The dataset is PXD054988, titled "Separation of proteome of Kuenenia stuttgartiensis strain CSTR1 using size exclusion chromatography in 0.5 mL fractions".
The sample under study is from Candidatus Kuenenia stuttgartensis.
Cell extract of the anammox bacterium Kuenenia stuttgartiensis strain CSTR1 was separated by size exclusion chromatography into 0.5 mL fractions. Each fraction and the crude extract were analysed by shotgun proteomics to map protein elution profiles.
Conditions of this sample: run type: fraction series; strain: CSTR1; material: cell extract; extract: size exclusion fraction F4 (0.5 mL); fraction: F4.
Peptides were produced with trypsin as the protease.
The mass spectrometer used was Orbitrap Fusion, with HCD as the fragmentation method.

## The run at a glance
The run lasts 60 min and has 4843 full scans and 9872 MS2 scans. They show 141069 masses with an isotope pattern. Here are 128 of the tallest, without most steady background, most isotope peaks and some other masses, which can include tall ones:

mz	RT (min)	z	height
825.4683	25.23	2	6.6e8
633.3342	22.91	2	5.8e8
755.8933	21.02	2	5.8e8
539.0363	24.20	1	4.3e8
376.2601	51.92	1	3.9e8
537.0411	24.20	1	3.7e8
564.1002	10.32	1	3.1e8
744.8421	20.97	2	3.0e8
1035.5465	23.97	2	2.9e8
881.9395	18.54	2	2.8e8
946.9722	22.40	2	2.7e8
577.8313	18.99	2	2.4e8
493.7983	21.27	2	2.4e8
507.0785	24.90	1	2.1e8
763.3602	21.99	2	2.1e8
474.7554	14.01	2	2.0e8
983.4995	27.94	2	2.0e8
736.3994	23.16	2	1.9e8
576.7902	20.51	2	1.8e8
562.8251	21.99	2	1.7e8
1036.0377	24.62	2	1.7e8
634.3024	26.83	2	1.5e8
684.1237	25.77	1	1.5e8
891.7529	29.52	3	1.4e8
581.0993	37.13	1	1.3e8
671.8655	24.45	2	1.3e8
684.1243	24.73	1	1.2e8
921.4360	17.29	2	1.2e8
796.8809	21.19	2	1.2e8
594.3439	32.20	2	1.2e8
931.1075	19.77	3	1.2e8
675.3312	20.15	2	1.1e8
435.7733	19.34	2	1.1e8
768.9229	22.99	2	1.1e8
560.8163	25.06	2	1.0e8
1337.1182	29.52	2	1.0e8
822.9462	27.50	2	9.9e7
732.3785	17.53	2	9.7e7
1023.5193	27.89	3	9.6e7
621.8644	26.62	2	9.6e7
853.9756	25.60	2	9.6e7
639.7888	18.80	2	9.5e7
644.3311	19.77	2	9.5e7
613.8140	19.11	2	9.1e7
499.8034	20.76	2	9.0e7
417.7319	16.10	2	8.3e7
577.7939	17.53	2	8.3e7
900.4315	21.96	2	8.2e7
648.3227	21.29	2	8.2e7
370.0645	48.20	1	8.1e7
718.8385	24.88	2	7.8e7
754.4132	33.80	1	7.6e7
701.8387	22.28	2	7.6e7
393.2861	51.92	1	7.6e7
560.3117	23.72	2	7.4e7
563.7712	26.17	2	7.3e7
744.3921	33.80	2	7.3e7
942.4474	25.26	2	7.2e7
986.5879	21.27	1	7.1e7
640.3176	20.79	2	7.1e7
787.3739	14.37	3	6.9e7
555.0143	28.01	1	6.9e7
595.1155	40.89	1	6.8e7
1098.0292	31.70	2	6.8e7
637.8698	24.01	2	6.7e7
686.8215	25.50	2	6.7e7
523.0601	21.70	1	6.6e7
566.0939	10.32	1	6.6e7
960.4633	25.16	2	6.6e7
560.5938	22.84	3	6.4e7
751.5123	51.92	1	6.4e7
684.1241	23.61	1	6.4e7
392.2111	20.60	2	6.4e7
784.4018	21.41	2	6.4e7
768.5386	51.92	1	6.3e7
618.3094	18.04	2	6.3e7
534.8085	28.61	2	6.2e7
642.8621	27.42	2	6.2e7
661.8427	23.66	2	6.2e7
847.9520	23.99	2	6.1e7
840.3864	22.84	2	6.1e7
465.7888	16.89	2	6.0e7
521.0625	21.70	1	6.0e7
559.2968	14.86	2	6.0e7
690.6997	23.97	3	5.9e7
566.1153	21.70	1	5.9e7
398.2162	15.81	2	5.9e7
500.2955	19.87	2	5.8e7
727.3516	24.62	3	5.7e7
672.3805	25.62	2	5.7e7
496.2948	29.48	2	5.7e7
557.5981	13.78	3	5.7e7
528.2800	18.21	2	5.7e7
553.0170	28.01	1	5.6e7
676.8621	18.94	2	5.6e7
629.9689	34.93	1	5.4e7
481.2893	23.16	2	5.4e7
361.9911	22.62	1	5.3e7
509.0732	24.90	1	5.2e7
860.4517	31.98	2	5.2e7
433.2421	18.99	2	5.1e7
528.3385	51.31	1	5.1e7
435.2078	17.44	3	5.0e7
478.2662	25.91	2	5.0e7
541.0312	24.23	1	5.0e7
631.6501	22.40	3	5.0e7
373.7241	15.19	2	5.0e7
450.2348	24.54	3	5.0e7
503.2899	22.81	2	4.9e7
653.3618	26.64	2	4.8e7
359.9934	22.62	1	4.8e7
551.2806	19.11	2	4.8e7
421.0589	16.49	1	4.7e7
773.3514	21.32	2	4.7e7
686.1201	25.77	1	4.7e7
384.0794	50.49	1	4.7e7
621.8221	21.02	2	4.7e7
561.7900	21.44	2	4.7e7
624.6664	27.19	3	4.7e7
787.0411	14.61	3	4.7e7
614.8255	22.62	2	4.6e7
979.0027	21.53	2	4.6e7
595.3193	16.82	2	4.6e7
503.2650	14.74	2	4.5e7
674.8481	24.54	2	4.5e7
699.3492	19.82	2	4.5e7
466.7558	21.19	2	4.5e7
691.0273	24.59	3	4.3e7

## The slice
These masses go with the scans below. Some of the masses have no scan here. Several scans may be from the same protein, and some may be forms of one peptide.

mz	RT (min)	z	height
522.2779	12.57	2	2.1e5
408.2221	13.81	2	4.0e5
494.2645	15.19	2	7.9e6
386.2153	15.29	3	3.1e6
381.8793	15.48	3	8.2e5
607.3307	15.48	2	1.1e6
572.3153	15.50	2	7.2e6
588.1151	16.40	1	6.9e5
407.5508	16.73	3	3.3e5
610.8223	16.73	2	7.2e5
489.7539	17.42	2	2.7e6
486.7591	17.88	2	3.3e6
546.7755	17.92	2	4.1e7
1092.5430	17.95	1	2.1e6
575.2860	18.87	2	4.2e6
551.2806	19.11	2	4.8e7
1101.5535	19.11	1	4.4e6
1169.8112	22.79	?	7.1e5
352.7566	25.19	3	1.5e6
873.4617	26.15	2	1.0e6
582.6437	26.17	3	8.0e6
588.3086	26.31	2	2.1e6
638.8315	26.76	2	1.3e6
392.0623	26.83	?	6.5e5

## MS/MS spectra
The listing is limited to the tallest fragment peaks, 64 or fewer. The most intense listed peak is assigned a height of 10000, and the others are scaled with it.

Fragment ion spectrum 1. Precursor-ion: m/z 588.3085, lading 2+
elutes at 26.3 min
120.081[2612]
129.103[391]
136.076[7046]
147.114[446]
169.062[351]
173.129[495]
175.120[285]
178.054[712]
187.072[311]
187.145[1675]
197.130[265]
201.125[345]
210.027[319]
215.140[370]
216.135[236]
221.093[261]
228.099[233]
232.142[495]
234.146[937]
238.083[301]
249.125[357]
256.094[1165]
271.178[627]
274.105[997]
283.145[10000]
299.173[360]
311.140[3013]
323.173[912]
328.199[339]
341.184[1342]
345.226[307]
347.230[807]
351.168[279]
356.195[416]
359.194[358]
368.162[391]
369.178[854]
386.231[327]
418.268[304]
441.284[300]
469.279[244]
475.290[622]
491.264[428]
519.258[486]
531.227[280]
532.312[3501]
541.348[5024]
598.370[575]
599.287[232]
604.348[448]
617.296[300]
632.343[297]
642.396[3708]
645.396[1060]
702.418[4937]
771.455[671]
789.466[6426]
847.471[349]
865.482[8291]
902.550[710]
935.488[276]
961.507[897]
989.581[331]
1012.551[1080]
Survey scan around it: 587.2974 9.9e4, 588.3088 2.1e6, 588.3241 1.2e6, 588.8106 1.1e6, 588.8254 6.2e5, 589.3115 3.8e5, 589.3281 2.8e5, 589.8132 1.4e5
Peak labels: 147.114 y_1 +K, 234.146 y_2 +S, 347.230 y_3 +L, 418.268 y_4 +A, 475.290 y_5 +G, 532.312 y_6 +G, 645.396 y_7 +I, 702.418 y_8 +G, 865.482 y_9 +Y, 1012.551 y_10 +F, 311.140 b_2 +YF, 531.227 b_4 +YG, 129.103 y_1-H2O, 216.135 y_2-H2O, 847.471 y_9-H2O, 283.145 a_2, 173.129 int(LS-CO), 201.125 int(LS), 221.093 int(YG), 299.173 int(IGGA), 368.162 int(FYG), 120.081 immonium F, 136.076 immonium Y
Putative IDs: {"YFYGIGGALSK": "99%"}
Protein: Small ribosomal subunit protein uS13 (rpsM, Q1Q172, Kuenenia stuttgartiensis)

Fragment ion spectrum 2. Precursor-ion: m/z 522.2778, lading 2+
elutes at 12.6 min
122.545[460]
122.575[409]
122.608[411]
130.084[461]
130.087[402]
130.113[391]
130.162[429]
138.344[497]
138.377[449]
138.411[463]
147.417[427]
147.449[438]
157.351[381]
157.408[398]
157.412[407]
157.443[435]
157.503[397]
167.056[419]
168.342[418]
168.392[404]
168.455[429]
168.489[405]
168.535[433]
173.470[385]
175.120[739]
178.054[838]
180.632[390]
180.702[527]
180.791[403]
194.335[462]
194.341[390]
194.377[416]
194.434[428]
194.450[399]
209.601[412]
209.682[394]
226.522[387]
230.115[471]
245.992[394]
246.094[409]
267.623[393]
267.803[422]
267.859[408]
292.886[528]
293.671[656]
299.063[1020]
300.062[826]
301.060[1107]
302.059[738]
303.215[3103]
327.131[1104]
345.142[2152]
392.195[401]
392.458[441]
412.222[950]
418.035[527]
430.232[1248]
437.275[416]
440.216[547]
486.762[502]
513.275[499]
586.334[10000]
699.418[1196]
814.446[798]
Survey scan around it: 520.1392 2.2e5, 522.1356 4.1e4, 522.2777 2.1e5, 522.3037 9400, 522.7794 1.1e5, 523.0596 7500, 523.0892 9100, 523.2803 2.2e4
Peak labels: 175.120 y_1 +R, 303.215 y_2 +K, 586.334 y_5 +PAD, 293.671 y_5(2+), 699.418 y_6 +I, 814.446 y_7 +D, 486.762 y_9(2+) +GT, 230.115 b_3 +AGT, 345.142 b_4 +D, 327.131 b_4-H2O, 440.216 b_5-H2O, 513.275 precursor-H2O(2+), 412.222 int(PADK)
Putative IDs: {"AGTDIPADKR": "99%"}
Protein: Small ribosomal subunit protein uS13 (rpsM, Q1Q172, Kuenenia stuttgartiensis)

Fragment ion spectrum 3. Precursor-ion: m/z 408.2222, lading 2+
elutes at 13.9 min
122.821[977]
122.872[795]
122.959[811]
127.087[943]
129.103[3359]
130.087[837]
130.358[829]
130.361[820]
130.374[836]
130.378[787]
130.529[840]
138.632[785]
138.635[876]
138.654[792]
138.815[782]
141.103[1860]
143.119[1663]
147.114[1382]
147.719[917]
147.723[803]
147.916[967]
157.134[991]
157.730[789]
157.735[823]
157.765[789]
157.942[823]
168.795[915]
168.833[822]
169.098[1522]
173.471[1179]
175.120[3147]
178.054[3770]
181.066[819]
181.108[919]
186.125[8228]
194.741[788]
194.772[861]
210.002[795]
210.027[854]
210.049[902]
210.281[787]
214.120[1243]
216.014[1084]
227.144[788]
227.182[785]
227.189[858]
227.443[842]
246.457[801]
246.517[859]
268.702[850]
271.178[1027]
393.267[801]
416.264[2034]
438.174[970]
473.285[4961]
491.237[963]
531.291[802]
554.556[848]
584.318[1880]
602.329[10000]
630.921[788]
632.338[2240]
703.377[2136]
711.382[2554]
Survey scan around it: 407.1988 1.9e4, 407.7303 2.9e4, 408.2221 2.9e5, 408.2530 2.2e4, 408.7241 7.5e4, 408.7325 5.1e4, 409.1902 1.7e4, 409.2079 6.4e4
Peak labels: 175.120 y_1 +R, 416.264 y_3 +QL, 473.285 y_4 +G, 602.329 y_5 +E, 214.120 b_2 +NV, 271.178 y_2-NH3, 584.318 y_5-H2O, 186.125 a_2
Putative IDs: {"NVEGQLR": "90%"}
Protein: Small ribosomal subunit protein uS13 (rpsM, Q1Q172, Kuenenia stuttgartiensis)

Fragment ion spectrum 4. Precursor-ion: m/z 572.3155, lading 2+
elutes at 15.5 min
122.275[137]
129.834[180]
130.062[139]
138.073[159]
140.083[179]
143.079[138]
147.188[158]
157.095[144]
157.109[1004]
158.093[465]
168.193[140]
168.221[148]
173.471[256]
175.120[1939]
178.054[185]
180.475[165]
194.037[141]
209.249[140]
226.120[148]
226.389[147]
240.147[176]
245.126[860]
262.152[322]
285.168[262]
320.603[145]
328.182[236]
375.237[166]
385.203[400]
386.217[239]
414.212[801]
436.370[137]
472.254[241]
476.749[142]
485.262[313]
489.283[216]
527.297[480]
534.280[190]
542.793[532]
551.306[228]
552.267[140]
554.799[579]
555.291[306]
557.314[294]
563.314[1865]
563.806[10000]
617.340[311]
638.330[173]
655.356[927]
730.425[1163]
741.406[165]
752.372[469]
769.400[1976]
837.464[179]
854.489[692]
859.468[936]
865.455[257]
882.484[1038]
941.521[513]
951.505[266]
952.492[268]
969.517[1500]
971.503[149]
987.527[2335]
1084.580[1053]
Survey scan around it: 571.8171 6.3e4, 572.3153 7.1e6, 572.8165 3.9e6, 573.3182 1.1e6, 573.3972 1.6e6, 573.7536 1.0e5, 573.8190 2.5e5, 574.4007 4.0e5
Peak labels: 175.120 y_1 +R, 262.152 y_2 +S, 375.237 y_3 +I, 489.283 y_4 +N, 617.340 y_5 +Q, 730.425 y_6 +L, 859.468 y_7 +E, 987.527 y_8 +Q, 285.168 b_2 +RQ, 414.212 b_3 +E, 527.297 b_4 +L, 655.356 b_5 +Q, 328.182 b_5(2+), 769.400 b_6 +N, 385.203 b_6(2+), 882.484 b_7 +I, 969.517 b_8 +S, 485.262 b_8(2+), 157.109 y_1-H2O, 158.093 y_1-NH3, 245.126 y_2-NH3, 472.254 y_4-NH3, 638.330 b_5-NH3, 752.372 b_6-NH3, 865.455 b_7-NH3, 951.505 b_8-H2O, 952.492 b_8-NH3, 476.749 b_8-NH3(2+), 386.217 a_3, 741.406 a_6, 854.489 a_7, 941.521 a_8, 563.314 precursor-H2O(2+), 563.806 precursor-NH3(2+)
Putative IDs: {"RQELQNISR": "99%"}
Protein: Small ribosomal subunit protein uS13 (rpsM, Q1Q172, Kuenenia stuttgartiensis)

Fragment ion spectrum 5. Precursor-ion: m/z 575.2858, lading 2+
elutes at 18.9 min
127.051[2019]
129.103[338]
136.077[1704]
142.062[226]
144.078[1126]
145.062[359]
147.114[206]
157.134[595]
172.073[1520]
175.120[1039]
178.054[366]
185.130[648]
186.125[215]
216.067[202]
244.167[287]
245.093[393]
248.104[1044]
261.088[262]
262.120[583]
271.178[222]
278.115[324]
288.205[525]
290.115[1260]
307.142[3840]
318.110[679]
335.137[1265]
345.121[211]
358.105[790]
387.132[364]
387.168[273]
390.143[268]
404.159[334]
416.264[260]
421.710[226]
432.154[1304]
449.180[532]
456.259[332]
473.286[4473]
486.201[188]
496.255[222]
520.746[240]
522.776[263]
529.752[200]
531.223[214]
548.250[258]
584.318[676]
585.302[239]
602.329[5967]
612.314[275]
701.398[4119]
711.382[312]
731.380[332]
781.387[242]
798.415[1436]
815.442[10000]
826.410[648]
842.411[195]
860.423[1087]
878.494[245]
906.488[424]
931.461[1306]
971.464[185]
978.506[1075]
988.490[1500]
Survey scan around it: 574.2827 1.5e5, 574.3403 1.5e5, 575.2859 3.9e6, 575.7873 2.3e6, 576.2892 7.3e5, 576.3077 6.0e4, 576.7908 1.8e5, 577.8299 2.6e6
Relative to scan 3, the neutral mass is about 334.13 Da heavier. Shared peaks include scan 3's y_1, y_3, y_4 and y_5. Shifted by that mass: scan 3's b_2 to 548.250 (b_4 here).
Peak labels: 175.120 y_1 +R, 288.205 y_2 +L, 416.264 y_3 +Q, 473.286 y_4 +G, 602.329 y_5 +E, 701.398 y_6 +V, 815.442 y_7 +N, 978.506 y_8 +Y, 172.073 b_1 +(cam)-N, 335.137 b_2 +Y, 449.180 b_3 +N, 548.250 b_4 +V, 271.178 y_2-NH3, 456.259 y_4-NH3, 584.318 y_5-H2O, 585.302 y_5-NH3, 798.415 y_7-NH3, 318.110 b_2-NH3, 432.154 b_3-NH3, 531.223 b_4-NH3, 144.078 a_1, 307.142 a_2, 278.115 int(YN), 136.077 immonium Y
Putative IDs: {"(cam)-NYNVEGQLR": "80%", "something unlisted": "20%"}
Protein: Small ribosomal subunit protein uS13 (rpsM, Q1Q172, Kuenenia stuttgartiensis), if the peptide is right

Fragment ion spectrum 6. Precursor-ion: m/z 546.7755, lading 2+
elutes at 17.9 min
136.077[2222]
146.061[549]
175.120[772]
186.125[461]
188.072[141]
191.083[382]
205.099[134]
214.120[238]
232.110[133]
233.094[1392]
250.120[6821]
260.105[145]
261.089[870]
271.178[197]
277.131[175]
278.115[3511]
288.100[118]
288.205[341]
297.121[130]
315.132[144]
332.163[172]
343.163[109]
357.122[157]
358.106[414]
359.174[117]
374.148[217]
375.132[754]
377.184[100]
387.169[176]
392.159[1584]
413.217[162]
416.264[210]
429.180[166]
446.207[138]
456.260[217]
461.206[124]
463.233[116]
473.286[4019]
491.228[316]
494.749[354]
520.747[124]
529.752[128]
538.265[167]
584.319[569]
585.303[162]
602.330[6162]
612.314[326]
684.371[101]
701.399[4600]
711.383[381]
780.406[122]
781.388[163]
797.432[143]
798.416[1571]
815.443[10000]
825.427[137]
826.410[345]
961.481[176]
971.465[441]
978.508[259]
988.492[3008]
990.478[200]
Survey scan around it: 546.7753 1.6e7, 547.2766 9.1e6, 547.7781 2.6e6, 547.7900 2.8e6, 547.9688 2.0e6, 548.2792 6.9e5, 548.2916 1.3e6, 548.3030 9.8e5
Relative to scan 3, the neutral mass is about 277.11 Da heavier. Recurring here: scan 3's y_1, y_3, y_4 and y_5. Shifted by that mass: that scan's b_2 to 491.228 (b_4 here).
Peak labels: 175.120 y_1 +R, 288.205 y_2 +L, 416.264 y_3 +Q, 473.286 y_4 +G, 602.330 y_5 +E, 701.399 y_6 +V, 815.443 y_7 +N, 978.508 y_8 +Y, 278.115 b_2 +NY, 392.159 b_3 +N, 491.228 b_4 +V, 271.178 y_2-NH3, 456.260 y_4-NH3, 584.319 y_5-H2O, 585.303 y_5-NH3, 684.371 y_6-NH3, 797.432 y_7-H2O, 798.416 y_7-NH3, 961.481 y_8-NH3, 260.105 b_2-H2O, 261.089 b_2-NH3, 374.148 b_3-H2O, 375.132 b_3-NH3, 250.120 a_2, 463.233 a_4, 538.265 precursor-NH3(2+), 186.125 int(NV-CO), 214.120 int(NV), 297.121 int(EGQ-H2O), 315.132 int(EGQ), 343.163 int(NVE), 377.184 int(YNV), 136.077 immonium Y
Putative IDs: {"NYNVEGQLR": "99%"}
Protein: Small ribosomal subunit protein uS13 (rpsM, Q1Q172, Kuenenia stuttgartiensis)

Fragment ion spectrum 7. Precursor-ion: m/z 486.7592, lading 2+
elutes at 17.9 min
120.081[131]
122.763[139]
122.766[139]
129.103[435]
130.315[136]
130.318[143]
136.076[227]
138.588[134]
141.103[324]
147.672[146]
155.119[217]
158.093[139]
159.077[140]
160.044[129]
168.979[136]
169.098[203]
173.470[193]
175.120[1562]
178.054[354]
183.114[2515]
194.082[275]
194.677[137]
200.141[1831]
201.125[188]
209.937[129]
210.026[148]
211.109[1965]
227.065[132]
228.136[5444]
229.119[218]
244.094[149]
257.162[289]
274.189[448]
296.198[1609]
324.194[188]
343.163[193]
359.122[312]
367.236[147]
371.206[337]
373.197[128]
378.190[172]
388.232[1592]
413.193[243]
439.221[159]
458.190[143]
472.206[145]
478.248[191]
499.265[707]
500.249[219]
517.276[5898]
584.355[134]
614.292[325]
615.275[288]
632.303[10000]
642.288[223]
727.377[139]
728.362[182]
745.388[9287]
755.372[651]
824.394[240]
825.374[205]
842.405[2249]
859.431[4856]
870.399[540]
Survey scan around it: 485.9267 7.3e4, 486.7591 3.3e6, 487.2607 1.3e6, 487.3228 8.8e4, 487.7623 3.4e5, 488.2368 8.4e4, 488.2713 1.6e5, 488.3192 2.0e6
Peak labels: 175.120 y_1 +R, 274.189 y_2 +V, 388.232 y_3 +N, 517.276 y_4 +E, 632.303 y_5 +D, 745.388 y_6 +I, 373.197 y_6(2+), 859.431 y_7 +N, 228.136 b_2 +LN, 158.093 y_1-NH3, 257.162 y_2-NH3, 371.206 y_3-NH3, 499.265 y_4-H2O, 500.249 y_4-NH3, 614.292 y_5-H2O, 615.275 y_5-NH3, 727.377 y_6-H2O, 728.362 y_6-NH3, 842.405 y_7-NH3, 211.109 b_2-NH3, 324.194 b_3-NH3, 439.221 b_4-NH3, 200.141 a_2, 478.248 precursor-NH3(2+), 201.125 int(ID-CO), 229.119 int(ID), 244.094 int(EN), 343.163 int(NID), 359.122 int(DEN), 458.190 int(DENV), 472.206 int(NIDE)
Putative IDs: {"LNIDENVR": "99%"}
Protein: Small ribosomal subunit protein uS13 (rpsM, Q1Q172, Kuenenia stuttgartiensis)

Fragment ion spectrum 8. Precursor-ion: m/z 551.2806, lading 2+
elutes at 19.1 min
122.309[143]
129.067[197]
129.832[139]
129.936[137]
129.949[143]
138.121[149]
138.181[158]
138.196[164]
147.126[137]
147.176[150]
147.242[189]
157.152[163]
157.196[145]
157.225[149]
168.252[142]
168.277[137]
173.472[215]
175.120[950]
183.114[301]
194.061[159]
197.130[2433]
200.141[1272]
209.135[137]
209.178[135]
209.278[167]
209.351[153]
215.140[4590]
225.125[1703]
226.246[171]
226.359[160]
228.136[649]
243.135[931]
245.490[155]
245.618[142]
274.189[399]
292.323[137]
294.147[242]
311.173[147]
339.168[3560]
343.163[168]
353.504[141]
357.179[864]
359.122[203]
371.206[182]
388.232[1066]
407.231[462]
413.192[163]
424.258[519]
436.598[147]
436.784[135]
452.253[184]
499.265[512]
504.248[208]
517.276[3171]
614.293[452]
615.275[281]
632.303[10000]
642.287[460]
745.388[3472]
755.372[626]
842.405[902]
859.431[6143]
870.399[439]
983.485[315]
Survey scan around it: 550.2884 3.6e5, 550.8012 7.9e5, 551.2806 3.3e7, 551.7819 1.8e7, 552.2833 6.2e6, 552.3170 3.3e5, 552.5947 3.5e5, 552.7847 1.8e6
Relative to scan 7, this peptide measures about 129.04 Da heavier. Recurring here: scan 7's y_1, y_2, y_3, y_4, y_5, y_6 and y_7. Moved by the same mass: scan 7's b_2 to 357.179 (b_3 here).
Peak labels: 175.120 y_1 +R, 274.189 y_2 +V, 388.232 y_3 +N, 517.276 y_4 +E, 632.303 y_5 +D, 745.388 y_6 +I, 859.431 y_7 +N, 243.135 b_2 +EL, 357.179 b_3 +N, 371.206 y_3-NH3, 499.265 y_4-H2O, 614.293 y_5-H2O, 615.275 y_5-NH3, 842.405 y_7-NH3, 225.125 b_2-H2O, 339.168 b_3-H2O, 452.253 b_4-H2O, 215.140 a_2, 200.141 int(LN-CO), 228.136 int(LN), 343.163 int(NID), 359.122 int(DEN)
Putative IDs: {"ELNIDENVR": "99%"}
Protein: Small ribosomal subunit protein uS13 (rpsM, Q1Q172, Kuenenia stuttgartiensis)

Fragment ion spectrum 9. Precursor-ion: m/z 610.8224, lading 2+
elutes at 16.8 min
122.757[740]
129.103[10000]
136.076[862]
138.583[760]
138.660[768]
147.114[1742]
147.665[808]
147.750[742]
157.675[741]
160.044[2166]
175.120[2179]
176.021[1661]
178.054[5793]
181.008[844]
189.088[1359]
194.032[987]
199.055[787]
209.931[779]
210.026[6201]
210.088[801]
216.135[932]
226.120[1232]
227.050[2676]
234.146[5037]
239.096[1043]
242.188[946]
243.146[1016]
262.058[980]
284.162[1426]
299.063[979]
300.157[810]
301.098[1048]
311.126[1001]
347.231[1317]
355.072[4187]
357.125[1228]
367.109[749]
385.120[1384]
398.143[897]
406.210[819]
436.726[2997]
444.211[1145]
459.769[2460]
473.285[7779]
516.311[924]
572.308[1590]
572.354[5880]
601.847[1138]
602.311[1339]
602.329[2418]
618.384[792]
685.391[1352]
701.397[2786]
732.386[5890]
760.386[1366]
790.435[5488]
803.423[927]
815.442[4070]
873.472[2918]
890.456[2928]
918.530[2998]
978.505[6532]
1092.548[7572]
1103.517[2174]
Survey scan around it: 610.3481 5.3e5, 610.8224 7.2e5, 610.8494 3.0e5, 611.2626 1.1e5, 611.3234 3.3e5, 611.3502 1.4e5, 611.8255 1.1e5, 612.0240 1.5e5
Compared with scan 6, the neutral mass is about 128.09 Da heavier. Recurring here: that scan's y_1, y_4, y_5, y_6, y_7 and y_8. Moved by the same mass: that scan's b_2 to 406.210 (b_3 here).
Peak labels: 175.120 y_1 +R, 473.285 y_4 +GQL, 602.329 y_5 +E, 701.397 y_6 +V, 815.442 y_7 +N, 978.505 y_8 +Y, 1092.548 y_9 +N, 243.146 b_2 +KN, 406.210 b_3 +Y, 226.120 b_2-NH3, 602.311 precursor-NH3(2+), 136.076 immonium Y
Putative IDs: {"KNYNVEGQLR": "99%"}
Protein: Small ribosomal subunit protein uS13 (rpsM, Q1Q172, Kuenenia stuttgartiensis)

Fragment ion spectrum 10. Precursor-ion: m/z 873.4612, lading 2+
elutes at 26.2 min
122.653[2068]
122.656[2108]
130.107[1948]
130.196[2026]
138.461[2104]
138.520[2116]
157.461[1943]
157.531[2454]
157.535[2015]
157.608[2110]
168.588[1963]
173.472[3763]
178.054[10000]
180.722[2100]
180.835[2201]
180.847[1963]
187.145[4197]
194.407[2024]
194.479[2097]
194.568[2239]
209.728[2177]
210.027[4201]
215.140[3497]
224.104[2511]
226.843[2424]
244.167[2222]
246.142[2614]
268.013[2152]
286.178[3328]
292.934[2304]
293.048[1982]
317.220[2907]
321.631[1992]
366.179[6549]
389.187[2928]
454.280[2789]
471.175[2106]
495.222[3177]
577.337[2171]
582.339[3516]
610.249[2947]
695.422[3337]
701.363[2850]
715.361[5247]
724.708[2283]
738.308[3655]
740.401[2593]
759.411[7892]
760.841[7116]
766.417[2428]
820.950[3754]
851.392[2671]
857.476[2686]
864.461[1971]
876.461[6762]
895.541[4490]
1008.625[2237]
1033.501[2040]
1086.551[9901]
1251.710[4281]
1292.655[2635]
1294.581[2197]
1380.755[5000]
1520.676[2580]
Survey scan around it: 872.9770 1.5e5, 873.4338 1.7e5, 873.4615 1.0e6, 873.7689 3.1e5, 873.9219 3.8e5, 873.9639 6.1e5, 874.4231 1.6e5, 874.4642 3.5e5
Peak labels: 317.220 y_3 +IGK, 454.280 y_4 +H, 582.339 y_6 +GA, 695.422 y_7 +L, 895.541 y_9 +SI, 1008.625 y_10 +L, 1251.710 y_12 +DQ, 1380.755 y_13 +E, 759.411 y_14(2+) +H, 366.179 b_3 +DLH, 495.222 b_4 +E, 610.249 b_5 +D, 738.308 b_6 +Q, 851.392 b_7 +L, 1292.655 b_12, 715.361 b_13(2+) +H, 1033.501 b_9-H2O, 864.461 precursor-H2O(2+)
Putative IDs: {"DLHEDQLSILGAHIGK": "99%"}
Protein: Small ribosomal subunit protein uS13 (rpsM, Q1Q172, Kuenenia stuttgartiensis)

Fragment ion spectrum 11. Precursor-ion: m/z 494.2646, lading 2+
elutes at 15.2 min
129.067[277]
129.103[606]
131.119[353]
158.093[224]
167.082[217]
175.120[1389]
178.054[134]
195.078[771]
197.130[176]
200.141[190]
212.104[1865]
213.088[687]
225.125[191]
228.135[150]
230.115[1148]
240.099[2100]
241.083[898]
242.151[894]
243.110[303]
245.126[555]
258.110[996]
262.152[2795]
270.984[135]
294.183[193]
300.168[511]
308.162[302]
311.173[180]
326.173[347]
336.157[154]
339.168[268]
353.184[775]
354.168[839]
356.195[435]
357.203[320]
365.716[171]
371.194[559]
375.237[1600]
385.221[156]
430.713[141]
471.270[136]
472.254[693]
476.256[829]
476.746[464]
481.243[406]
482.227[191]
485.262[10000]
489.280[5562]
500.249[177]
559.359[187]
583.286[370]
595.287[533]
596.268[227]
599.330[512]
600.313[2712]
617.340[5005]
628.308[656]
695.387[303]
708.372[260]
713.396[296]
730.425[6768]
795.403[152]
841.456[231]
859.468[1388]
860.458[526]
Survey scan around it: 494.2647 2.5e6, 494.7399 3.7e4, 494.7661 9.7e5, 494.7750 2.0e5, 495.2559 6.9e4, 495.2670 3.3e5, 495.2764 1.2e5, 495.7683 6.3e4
Compared with scan 4, the neutral mass is about 156.10 Da lighter. Shared peaks include that scan's y_1, y_2, y_3, y_4, y_5, y_6 and y_7. Moved by the same mass: that scan's b_3 to 258.110 (b_2 here), b_4 to 371.194 (b_3 here).
Peak labels: 175.120 y_1 +R, 262.152 y_2 +S, 375.237 y_3 +I, 489.280 y_4 +N, 617.340 y_5 +Q, 730.425 y_6 +L, 365.716 y_6(2+), 859.468 y_7 +E, 258.110 b_2 +QE, 371.194 b_3 +L, 158.093 y_1-NH3, 245.126 y_2-NH3, 471.270 y_4-H2O, 472.254 y_4-NH3, 599.330 y_5-H2O, 600.313 y_5-NH3, 300.168 y_5-H2O(2+), 713.396 y_6-NH3, 357.203 y_6-NH3(2+), 841.456 y_7-H2O, 240.099 b_2-H2O, 241.083 b_2-NH3, 353.184 b_3-H2O, 354.168 b_3-NH3, 481.243 b_4-H2O, 482.227 b_4-NH3, 595.287 b_5-H2O, 596.268 b_5-NH3, 708.372 b_6-H2O, 795.403 b_7-H2O, 230.115 a_2, 485.262 precursor-H2O(2+), 200.141 int(NI-CO), 228.135 int(NI), 242.151 int(LQ), 243.110 int(QN), 356.195 int(LQN)
Putative IDs: {"QELQNISR": "99%"}
Protein: Small ribosomal subunit protein uS13 (rpsM, Q1Q172, Kuenenia stuttgartiensis)

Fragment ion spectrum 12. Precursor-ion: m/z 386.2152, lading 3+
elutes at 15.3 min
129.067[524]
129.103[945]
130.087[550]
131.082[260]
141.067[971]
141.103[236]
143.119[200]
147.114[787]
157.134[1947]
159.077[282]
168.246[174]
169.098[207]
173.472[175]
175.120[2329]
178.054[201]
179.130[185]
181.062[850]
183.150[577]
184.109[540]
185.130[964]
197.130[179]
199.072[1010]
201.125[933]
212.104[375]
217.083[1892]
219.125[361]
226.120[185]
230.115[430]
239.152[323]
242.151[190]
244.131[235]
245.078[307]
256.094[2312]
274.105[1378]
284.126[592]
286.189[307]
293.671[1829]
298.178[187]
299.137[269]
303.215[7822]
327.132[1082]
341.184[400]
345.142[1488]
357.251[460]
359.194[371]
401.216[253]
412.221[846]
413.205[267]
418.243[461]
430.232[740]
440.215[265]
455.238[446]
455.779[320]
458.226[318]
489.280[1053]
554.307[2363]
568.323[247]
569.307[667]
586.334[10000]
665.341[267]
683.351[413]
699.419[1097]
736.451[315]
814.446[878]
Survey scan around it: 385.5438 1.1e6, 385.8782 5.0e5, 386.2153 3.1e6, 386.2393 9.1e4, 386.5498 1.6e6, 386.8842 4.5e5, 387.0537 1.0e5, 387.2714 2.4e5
Relative to scan 2, this peptide measures about 113.08 Da heavier. Shared peaks include that scan's y_1, y_2, y_5, y_5(2+), y_6 and y_7. Shifted by that mass: scan 2's b_4 to 458.226 (b_5 here).
Peak labels: 175.120 y_1 +R, 303.215 y_2 +K, 418.243 y_3 +D, 489.280 y_4 +A, 586.334 y_5 +P, 293.671 y_5(2+), 699.419 y_6 +I, 814.446 y_7 +D, 185.130 b_2 +IA, 242.151 b_3 +G, 458.226 b_5 +TD, 286.189 y_2-NH3, 401.216 y_3-NH3, 568.323 y_5-H2O, 569.307 y_5-NH3, 440.215 b_5-H2O, 157.134 a_2, 430.232 a_5, 129.067 int(AG), 131.082 int(GT-CO), 141.067 int(GT-H2O), 141.103 int(PA-CO), 159.077 int(GT), 169.098 int(PA), 199.072 int(TD-H2O), 212.104 int(AGT-H2O), 217.083 int(TD), 230.115 int(AGT), 244.131 int(DK), 256.094 int(GTD-H2O), 274.105 int(GTD), 284.126 int(PAD), 345.142 int(AGTD), 412.221 int(PADK)
Putative IDs: {"IAGTDIPADKR": "99%"}
Protein: Small ribosomal subunit protein uS13 (rpsM, Q1Q172, Kuenenia stuttgartiensis)

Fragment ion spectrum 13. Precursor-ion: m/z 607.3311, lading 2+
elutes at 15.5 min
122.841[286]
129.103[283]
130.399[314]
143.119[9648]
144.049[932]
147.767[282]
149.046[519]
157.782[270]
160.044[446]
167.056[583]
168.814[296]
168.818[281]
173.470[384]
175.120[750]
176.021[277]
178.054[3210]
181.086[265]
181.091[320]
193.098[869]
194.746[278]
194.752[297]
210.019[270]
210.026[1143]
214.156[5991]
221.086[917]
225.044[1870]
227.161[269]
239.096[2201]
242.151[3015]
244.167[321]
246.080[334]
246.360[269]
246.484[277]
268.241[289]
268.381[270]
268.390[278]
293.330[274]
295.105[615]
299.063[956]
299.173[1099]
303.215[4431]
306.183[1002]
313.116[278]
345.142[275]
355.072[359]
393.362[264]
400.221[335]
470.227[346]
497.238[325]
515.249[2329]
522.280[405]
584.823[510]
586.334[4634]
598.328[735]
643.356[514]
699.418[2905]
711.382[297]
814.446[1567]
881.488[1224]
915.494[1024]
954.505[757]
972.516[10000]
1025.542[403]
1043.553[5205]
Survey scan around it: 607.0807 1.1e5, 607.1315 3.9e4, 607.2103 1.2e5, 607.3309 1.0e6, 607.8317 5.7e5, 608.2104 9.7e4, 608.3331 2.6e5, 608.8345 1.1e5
Compared with scan 12, this peptide measures about 57.02 Da heavier. The peaks in common include scan 12's y_1, y_2, y_5, y_6 and y_7. Shifted by that mass: scan 12's b_2 to 242.151, b_3 to 299.173, b_5 to 515.249.
Peak labels: 175.120 y_1 +R, 303.215 y_2 +K, 586.334 y_5 +PAD, 699.418 y_6 +I, 814.446 y_7 +D, 915.494 y_8 +T, 972.516 y_9 +G, 1043.553 y_10 +A, 522.280 y_10(2+), 242.151 b_2 +(cam)-IA, 299.173 b_3 +G, 400.221 b_4 +T, 515.249 b_5 +D, 954.505 y_9-H2O, 1025.542 y_10-H2O, 497.238 b_5-H2O, 143.119 a_1, 214.156 a_2, 598.328 precursor-H2O(2+), 345.142 int(AGTD)
Putative IDs: {"(cam)-IAGTDIPADKR": "80%", "something unlisted": "20%"}
Protein: Small ribosomal subunit protein uS13 (rpsM, Q1Q172, Kuenenia stuttgartiensis), if the peptide is right

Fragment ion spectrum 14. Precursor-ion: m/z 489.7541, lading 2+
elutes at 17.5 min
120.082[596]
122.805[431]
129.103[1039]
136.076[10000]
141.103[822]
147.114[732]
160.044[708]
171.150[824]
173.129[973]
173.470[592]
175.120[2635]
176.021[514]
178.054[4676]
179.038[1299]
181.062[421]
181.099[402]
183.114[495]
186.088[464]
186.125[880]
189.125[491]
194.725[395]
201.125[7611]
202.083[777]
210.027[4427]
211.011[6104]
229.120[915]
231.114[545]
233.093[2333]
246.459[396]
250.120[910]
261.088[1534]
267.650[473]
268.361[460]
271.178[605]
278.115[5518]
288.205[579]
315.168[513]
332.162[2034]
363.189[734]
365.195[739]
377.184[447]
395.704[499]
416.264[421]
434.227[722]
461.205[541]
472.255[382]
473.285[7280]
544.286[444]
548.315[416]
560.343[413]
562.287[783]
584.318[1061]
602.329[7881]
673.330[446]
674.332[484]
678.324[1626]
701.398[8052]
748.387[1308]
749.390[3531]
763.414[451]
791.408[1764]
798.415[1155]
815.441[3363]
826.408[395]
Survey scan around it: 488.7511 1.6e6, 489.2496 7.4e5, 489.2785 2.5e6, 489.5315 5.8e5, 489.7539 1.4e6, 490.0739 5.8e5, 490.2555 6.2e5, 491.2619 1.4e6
Relative to scan 6, the neutral mass is about 114.04 Da lighter. Recurring here: that scan's y_1, y_2, y_3, y_4, y_5, y_6 and y_7. Moved by the same mass: that scan's b_3 to 278.115 (b_2 here), b_4 to 377.184 (b_3 here).
Peak labels: 175.120 y_1 +R, 288.205 y_2 +L, 416.264 y_3 +Q, 473.285 y_4 +G, 602.329 y_5 +E, 701.398 y_6 +V, 815.441 y_7 +N, 278.115 b_2 +YN, 377.184 b_3 +V, 271.178 y_2-NH3, 584.318 y_5-H2O, 798.415 y_7-NH3, 261.088 b_2-NH3, 250.120 a_2, 186.088 int(GQ), 201.125 int(VE-CO), 229.120 int(VE), 136.076 immonium Y
Putative IDs: {"YNVEGQLR": "99%"}
Protein: Small ribosomal subunit protein uS13 (rpsM, Q1Q172, Kuenenia stuttgartiensis)

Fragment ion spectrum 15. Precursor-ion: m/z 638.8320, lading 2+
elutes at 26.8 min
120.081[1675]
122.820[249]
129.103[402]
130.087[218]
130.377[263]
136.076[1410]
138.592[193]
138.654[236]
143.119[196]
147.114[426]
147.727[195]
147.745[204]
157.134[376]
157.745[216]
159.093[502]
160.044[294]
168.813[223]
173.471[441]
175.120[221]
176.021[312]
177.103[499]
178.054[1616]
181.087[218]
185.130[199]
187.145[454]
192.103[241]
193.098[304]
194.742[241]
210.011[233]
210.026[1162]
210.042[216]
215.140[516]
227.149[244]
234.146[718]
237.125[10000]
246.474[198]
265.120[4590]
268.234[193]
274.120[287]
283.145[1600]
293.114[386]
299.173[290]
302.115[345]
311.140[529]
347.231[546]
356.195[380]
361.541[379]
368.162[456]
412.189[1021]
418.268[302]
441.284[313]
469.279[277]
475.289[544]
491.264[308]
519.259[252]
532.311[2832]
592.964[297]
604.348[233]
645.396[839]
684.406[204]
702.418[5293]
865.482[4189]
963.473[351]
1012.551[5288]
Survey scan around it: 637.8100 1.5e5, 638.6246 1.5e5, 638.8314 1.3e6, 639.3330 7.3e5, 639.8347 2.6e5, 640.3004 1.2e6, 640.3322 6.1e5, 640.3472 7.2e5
Compared with scan 1, the neutral mass is about 101.05 Da heavier. Shared peaks include scan 1's y_3, y_4, y_5, y_6, y_7, y_8, y_9 and y_10. Shifted by that mass: that scan's b_2 to 412.189 (b_3 here).
Peak labels: 147.114 y_1 +K, 234.146 y_2 +S, 347.231 y_3 +L, 418.268 y_4 +A, 475.289 y_5 +G, 532.311 y_6 +G, 645.396 y_7 +I, 702.418 y_8 +G, 865.482 y_9 +Y, 1012.551 y_10 +F, 265.120 b_2 +TY, 412.189 b_3 +F, 129.103 y_1-H2O, 130.087 y_1-NH3, 684.406 y_8-H2O, 237.125 a_2, 157.134 int(AL-CO), 185.130 int(AL), 283.145 int(YF-CO), 299.173 int(IGGA), 311.140 int(YF), 368.162 int(FYG), 120.081 immonium F, 136.076 immonium Y
Putative IDs: {"TYFYGIGGALSK": "99%"}
Protein: Small ribosomal subunit protein uS13 (rpsM, Q1Q172, Kuenenia stuttgartiensis)

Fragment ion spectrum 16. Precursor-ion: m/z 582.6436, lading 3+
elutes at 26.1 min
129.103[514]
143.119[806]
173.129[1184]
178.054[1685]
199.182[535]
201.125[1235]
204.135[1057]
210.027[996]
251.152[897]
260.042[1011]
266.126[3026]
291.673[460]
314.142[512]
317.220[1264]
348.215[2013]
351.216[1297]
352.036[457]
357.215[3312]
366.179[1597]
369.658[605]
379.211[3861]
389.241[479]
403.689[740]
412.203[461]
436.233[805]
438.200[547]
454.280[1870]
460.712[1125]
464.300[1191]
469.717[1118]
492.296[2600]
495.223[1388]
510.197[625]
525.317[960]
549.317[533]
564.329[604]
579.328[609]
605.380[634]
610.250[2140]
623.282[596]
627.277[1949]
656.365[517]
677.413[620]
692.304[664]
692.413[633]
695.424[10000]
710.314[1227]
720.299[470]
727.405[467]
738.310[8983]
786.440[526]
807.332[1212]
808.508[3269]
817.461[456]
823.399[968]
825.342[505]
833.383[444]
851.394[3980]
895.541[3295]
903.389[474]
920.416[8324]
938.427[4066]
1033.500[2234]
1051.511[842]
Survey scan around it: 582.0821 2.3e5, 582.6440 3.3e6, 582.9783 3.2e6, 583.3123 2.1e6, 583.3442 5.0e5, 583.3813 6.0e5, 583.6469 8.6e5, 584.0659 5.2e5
Same neutral mass as scan 10, in a different charge state and at about the same time. Shared peaks include that scan's b_4, b_5, b_6, b_7, y_3, y_4, y_7 and y_9.
Peak labels: 204.135 y_2 +GK, 317.220 y_3 +I, 454.280 y_4 +H, 525.317 y_5 +A, 291.673 y_6(2+) +G, 695.424 y_7 +L, 348.215 y_7(2+), 808.508 y_8 +I, 895.541 y_9 +S, 366.179 b_3 +DLH, 495.223 b_4 +E, 610.250 b_5 +D, 738.310 b_6 +Q, 369.658 b_6(2+), 851.394 b_7 +L, 938.427 b_8 +S, 469.717 b_8(2+), 1051.511 b_9 +I, 129.103 y_1-H2O, 720.299 b_6-H2O, 833.383 b_7-H2O, 920.416 b_8-H2O, 460.712 b_8-H2O(2+), 1033.500 b_9-H2O, 201.125 a_2, 710.314 a_6, 823.399 a_7, 251.152 int(LH), 266.126 int(GAH), 379.211 int(LGAH), 510.197 int(HEDQ)
Putative IDs: {"DLHEDQLSILGAHIGK": "99%"}
Protein: Small ribosomal subunit protein uS13 (rpsM, Q1Q172, Kuenenia stuttgartiensis)

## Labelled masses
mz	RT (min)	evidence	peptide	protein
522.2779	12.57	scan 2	AGTDIPADKR	rpsM
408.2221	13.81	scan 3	NVEGQLR	rpsM
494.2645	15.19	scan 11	QELQNISR	rpsM
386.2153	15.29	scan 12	IAGTDIPADKR	rpsM
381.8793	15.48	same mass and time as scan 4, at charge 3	RQELQNISR	rpsM
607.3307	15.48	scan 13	(cam)-IAGTDIPADKR (uncertain)	rpsM, if the peptide is right
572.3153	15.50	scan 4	RQELQNISR	rpsM
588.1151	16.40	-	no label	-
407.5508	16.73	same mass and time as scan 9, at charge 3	KNYNVEGQLR	rpsM
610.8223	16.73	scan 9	KNYNVEGQLR	rpsM
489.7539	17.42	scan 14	YNVEGQLR	rpsM
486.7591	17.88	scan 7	LNIDENVR	rpsM
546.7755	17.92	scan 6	NYNVEGQLR	rpsM
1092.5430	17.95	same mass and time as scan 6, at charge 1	NYNVEGQLR	rpsM
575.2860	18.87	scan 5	(cam)-NYNVEGQLR (uncertain)	rpsM, if the peptide is right
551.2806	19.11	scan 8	ELNIDENVR	rpsM
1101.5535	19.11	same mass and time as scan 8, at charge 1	ELNIDENVR	rpsM
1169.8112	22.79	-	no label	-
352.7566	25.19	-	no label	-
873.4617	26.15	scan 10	DLHEDQLSILGAHIGK	rpsM
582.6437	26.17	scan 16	DLHEDQLSILGAHIGK	rpsM
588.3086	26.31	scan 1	YFYGIGGALSK	rpsM
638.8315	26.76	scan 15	TYFYGIGGALSK	rpsM
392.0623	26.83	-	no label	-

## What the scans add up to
- Scans 1, 2, 3, 4, 6, 7, 8, 9, 10, 11, 12, 14, 15 and 16: 13 peptides of Small ribosomal subunit protein uS13 (rpsM, Q1Q172, Kuenenia stuttgartiensis). These scans cover residues 4-14, 20-31, 36-44 and 47-80 of its 127 residues. Scans 5 and 13 may belong here too.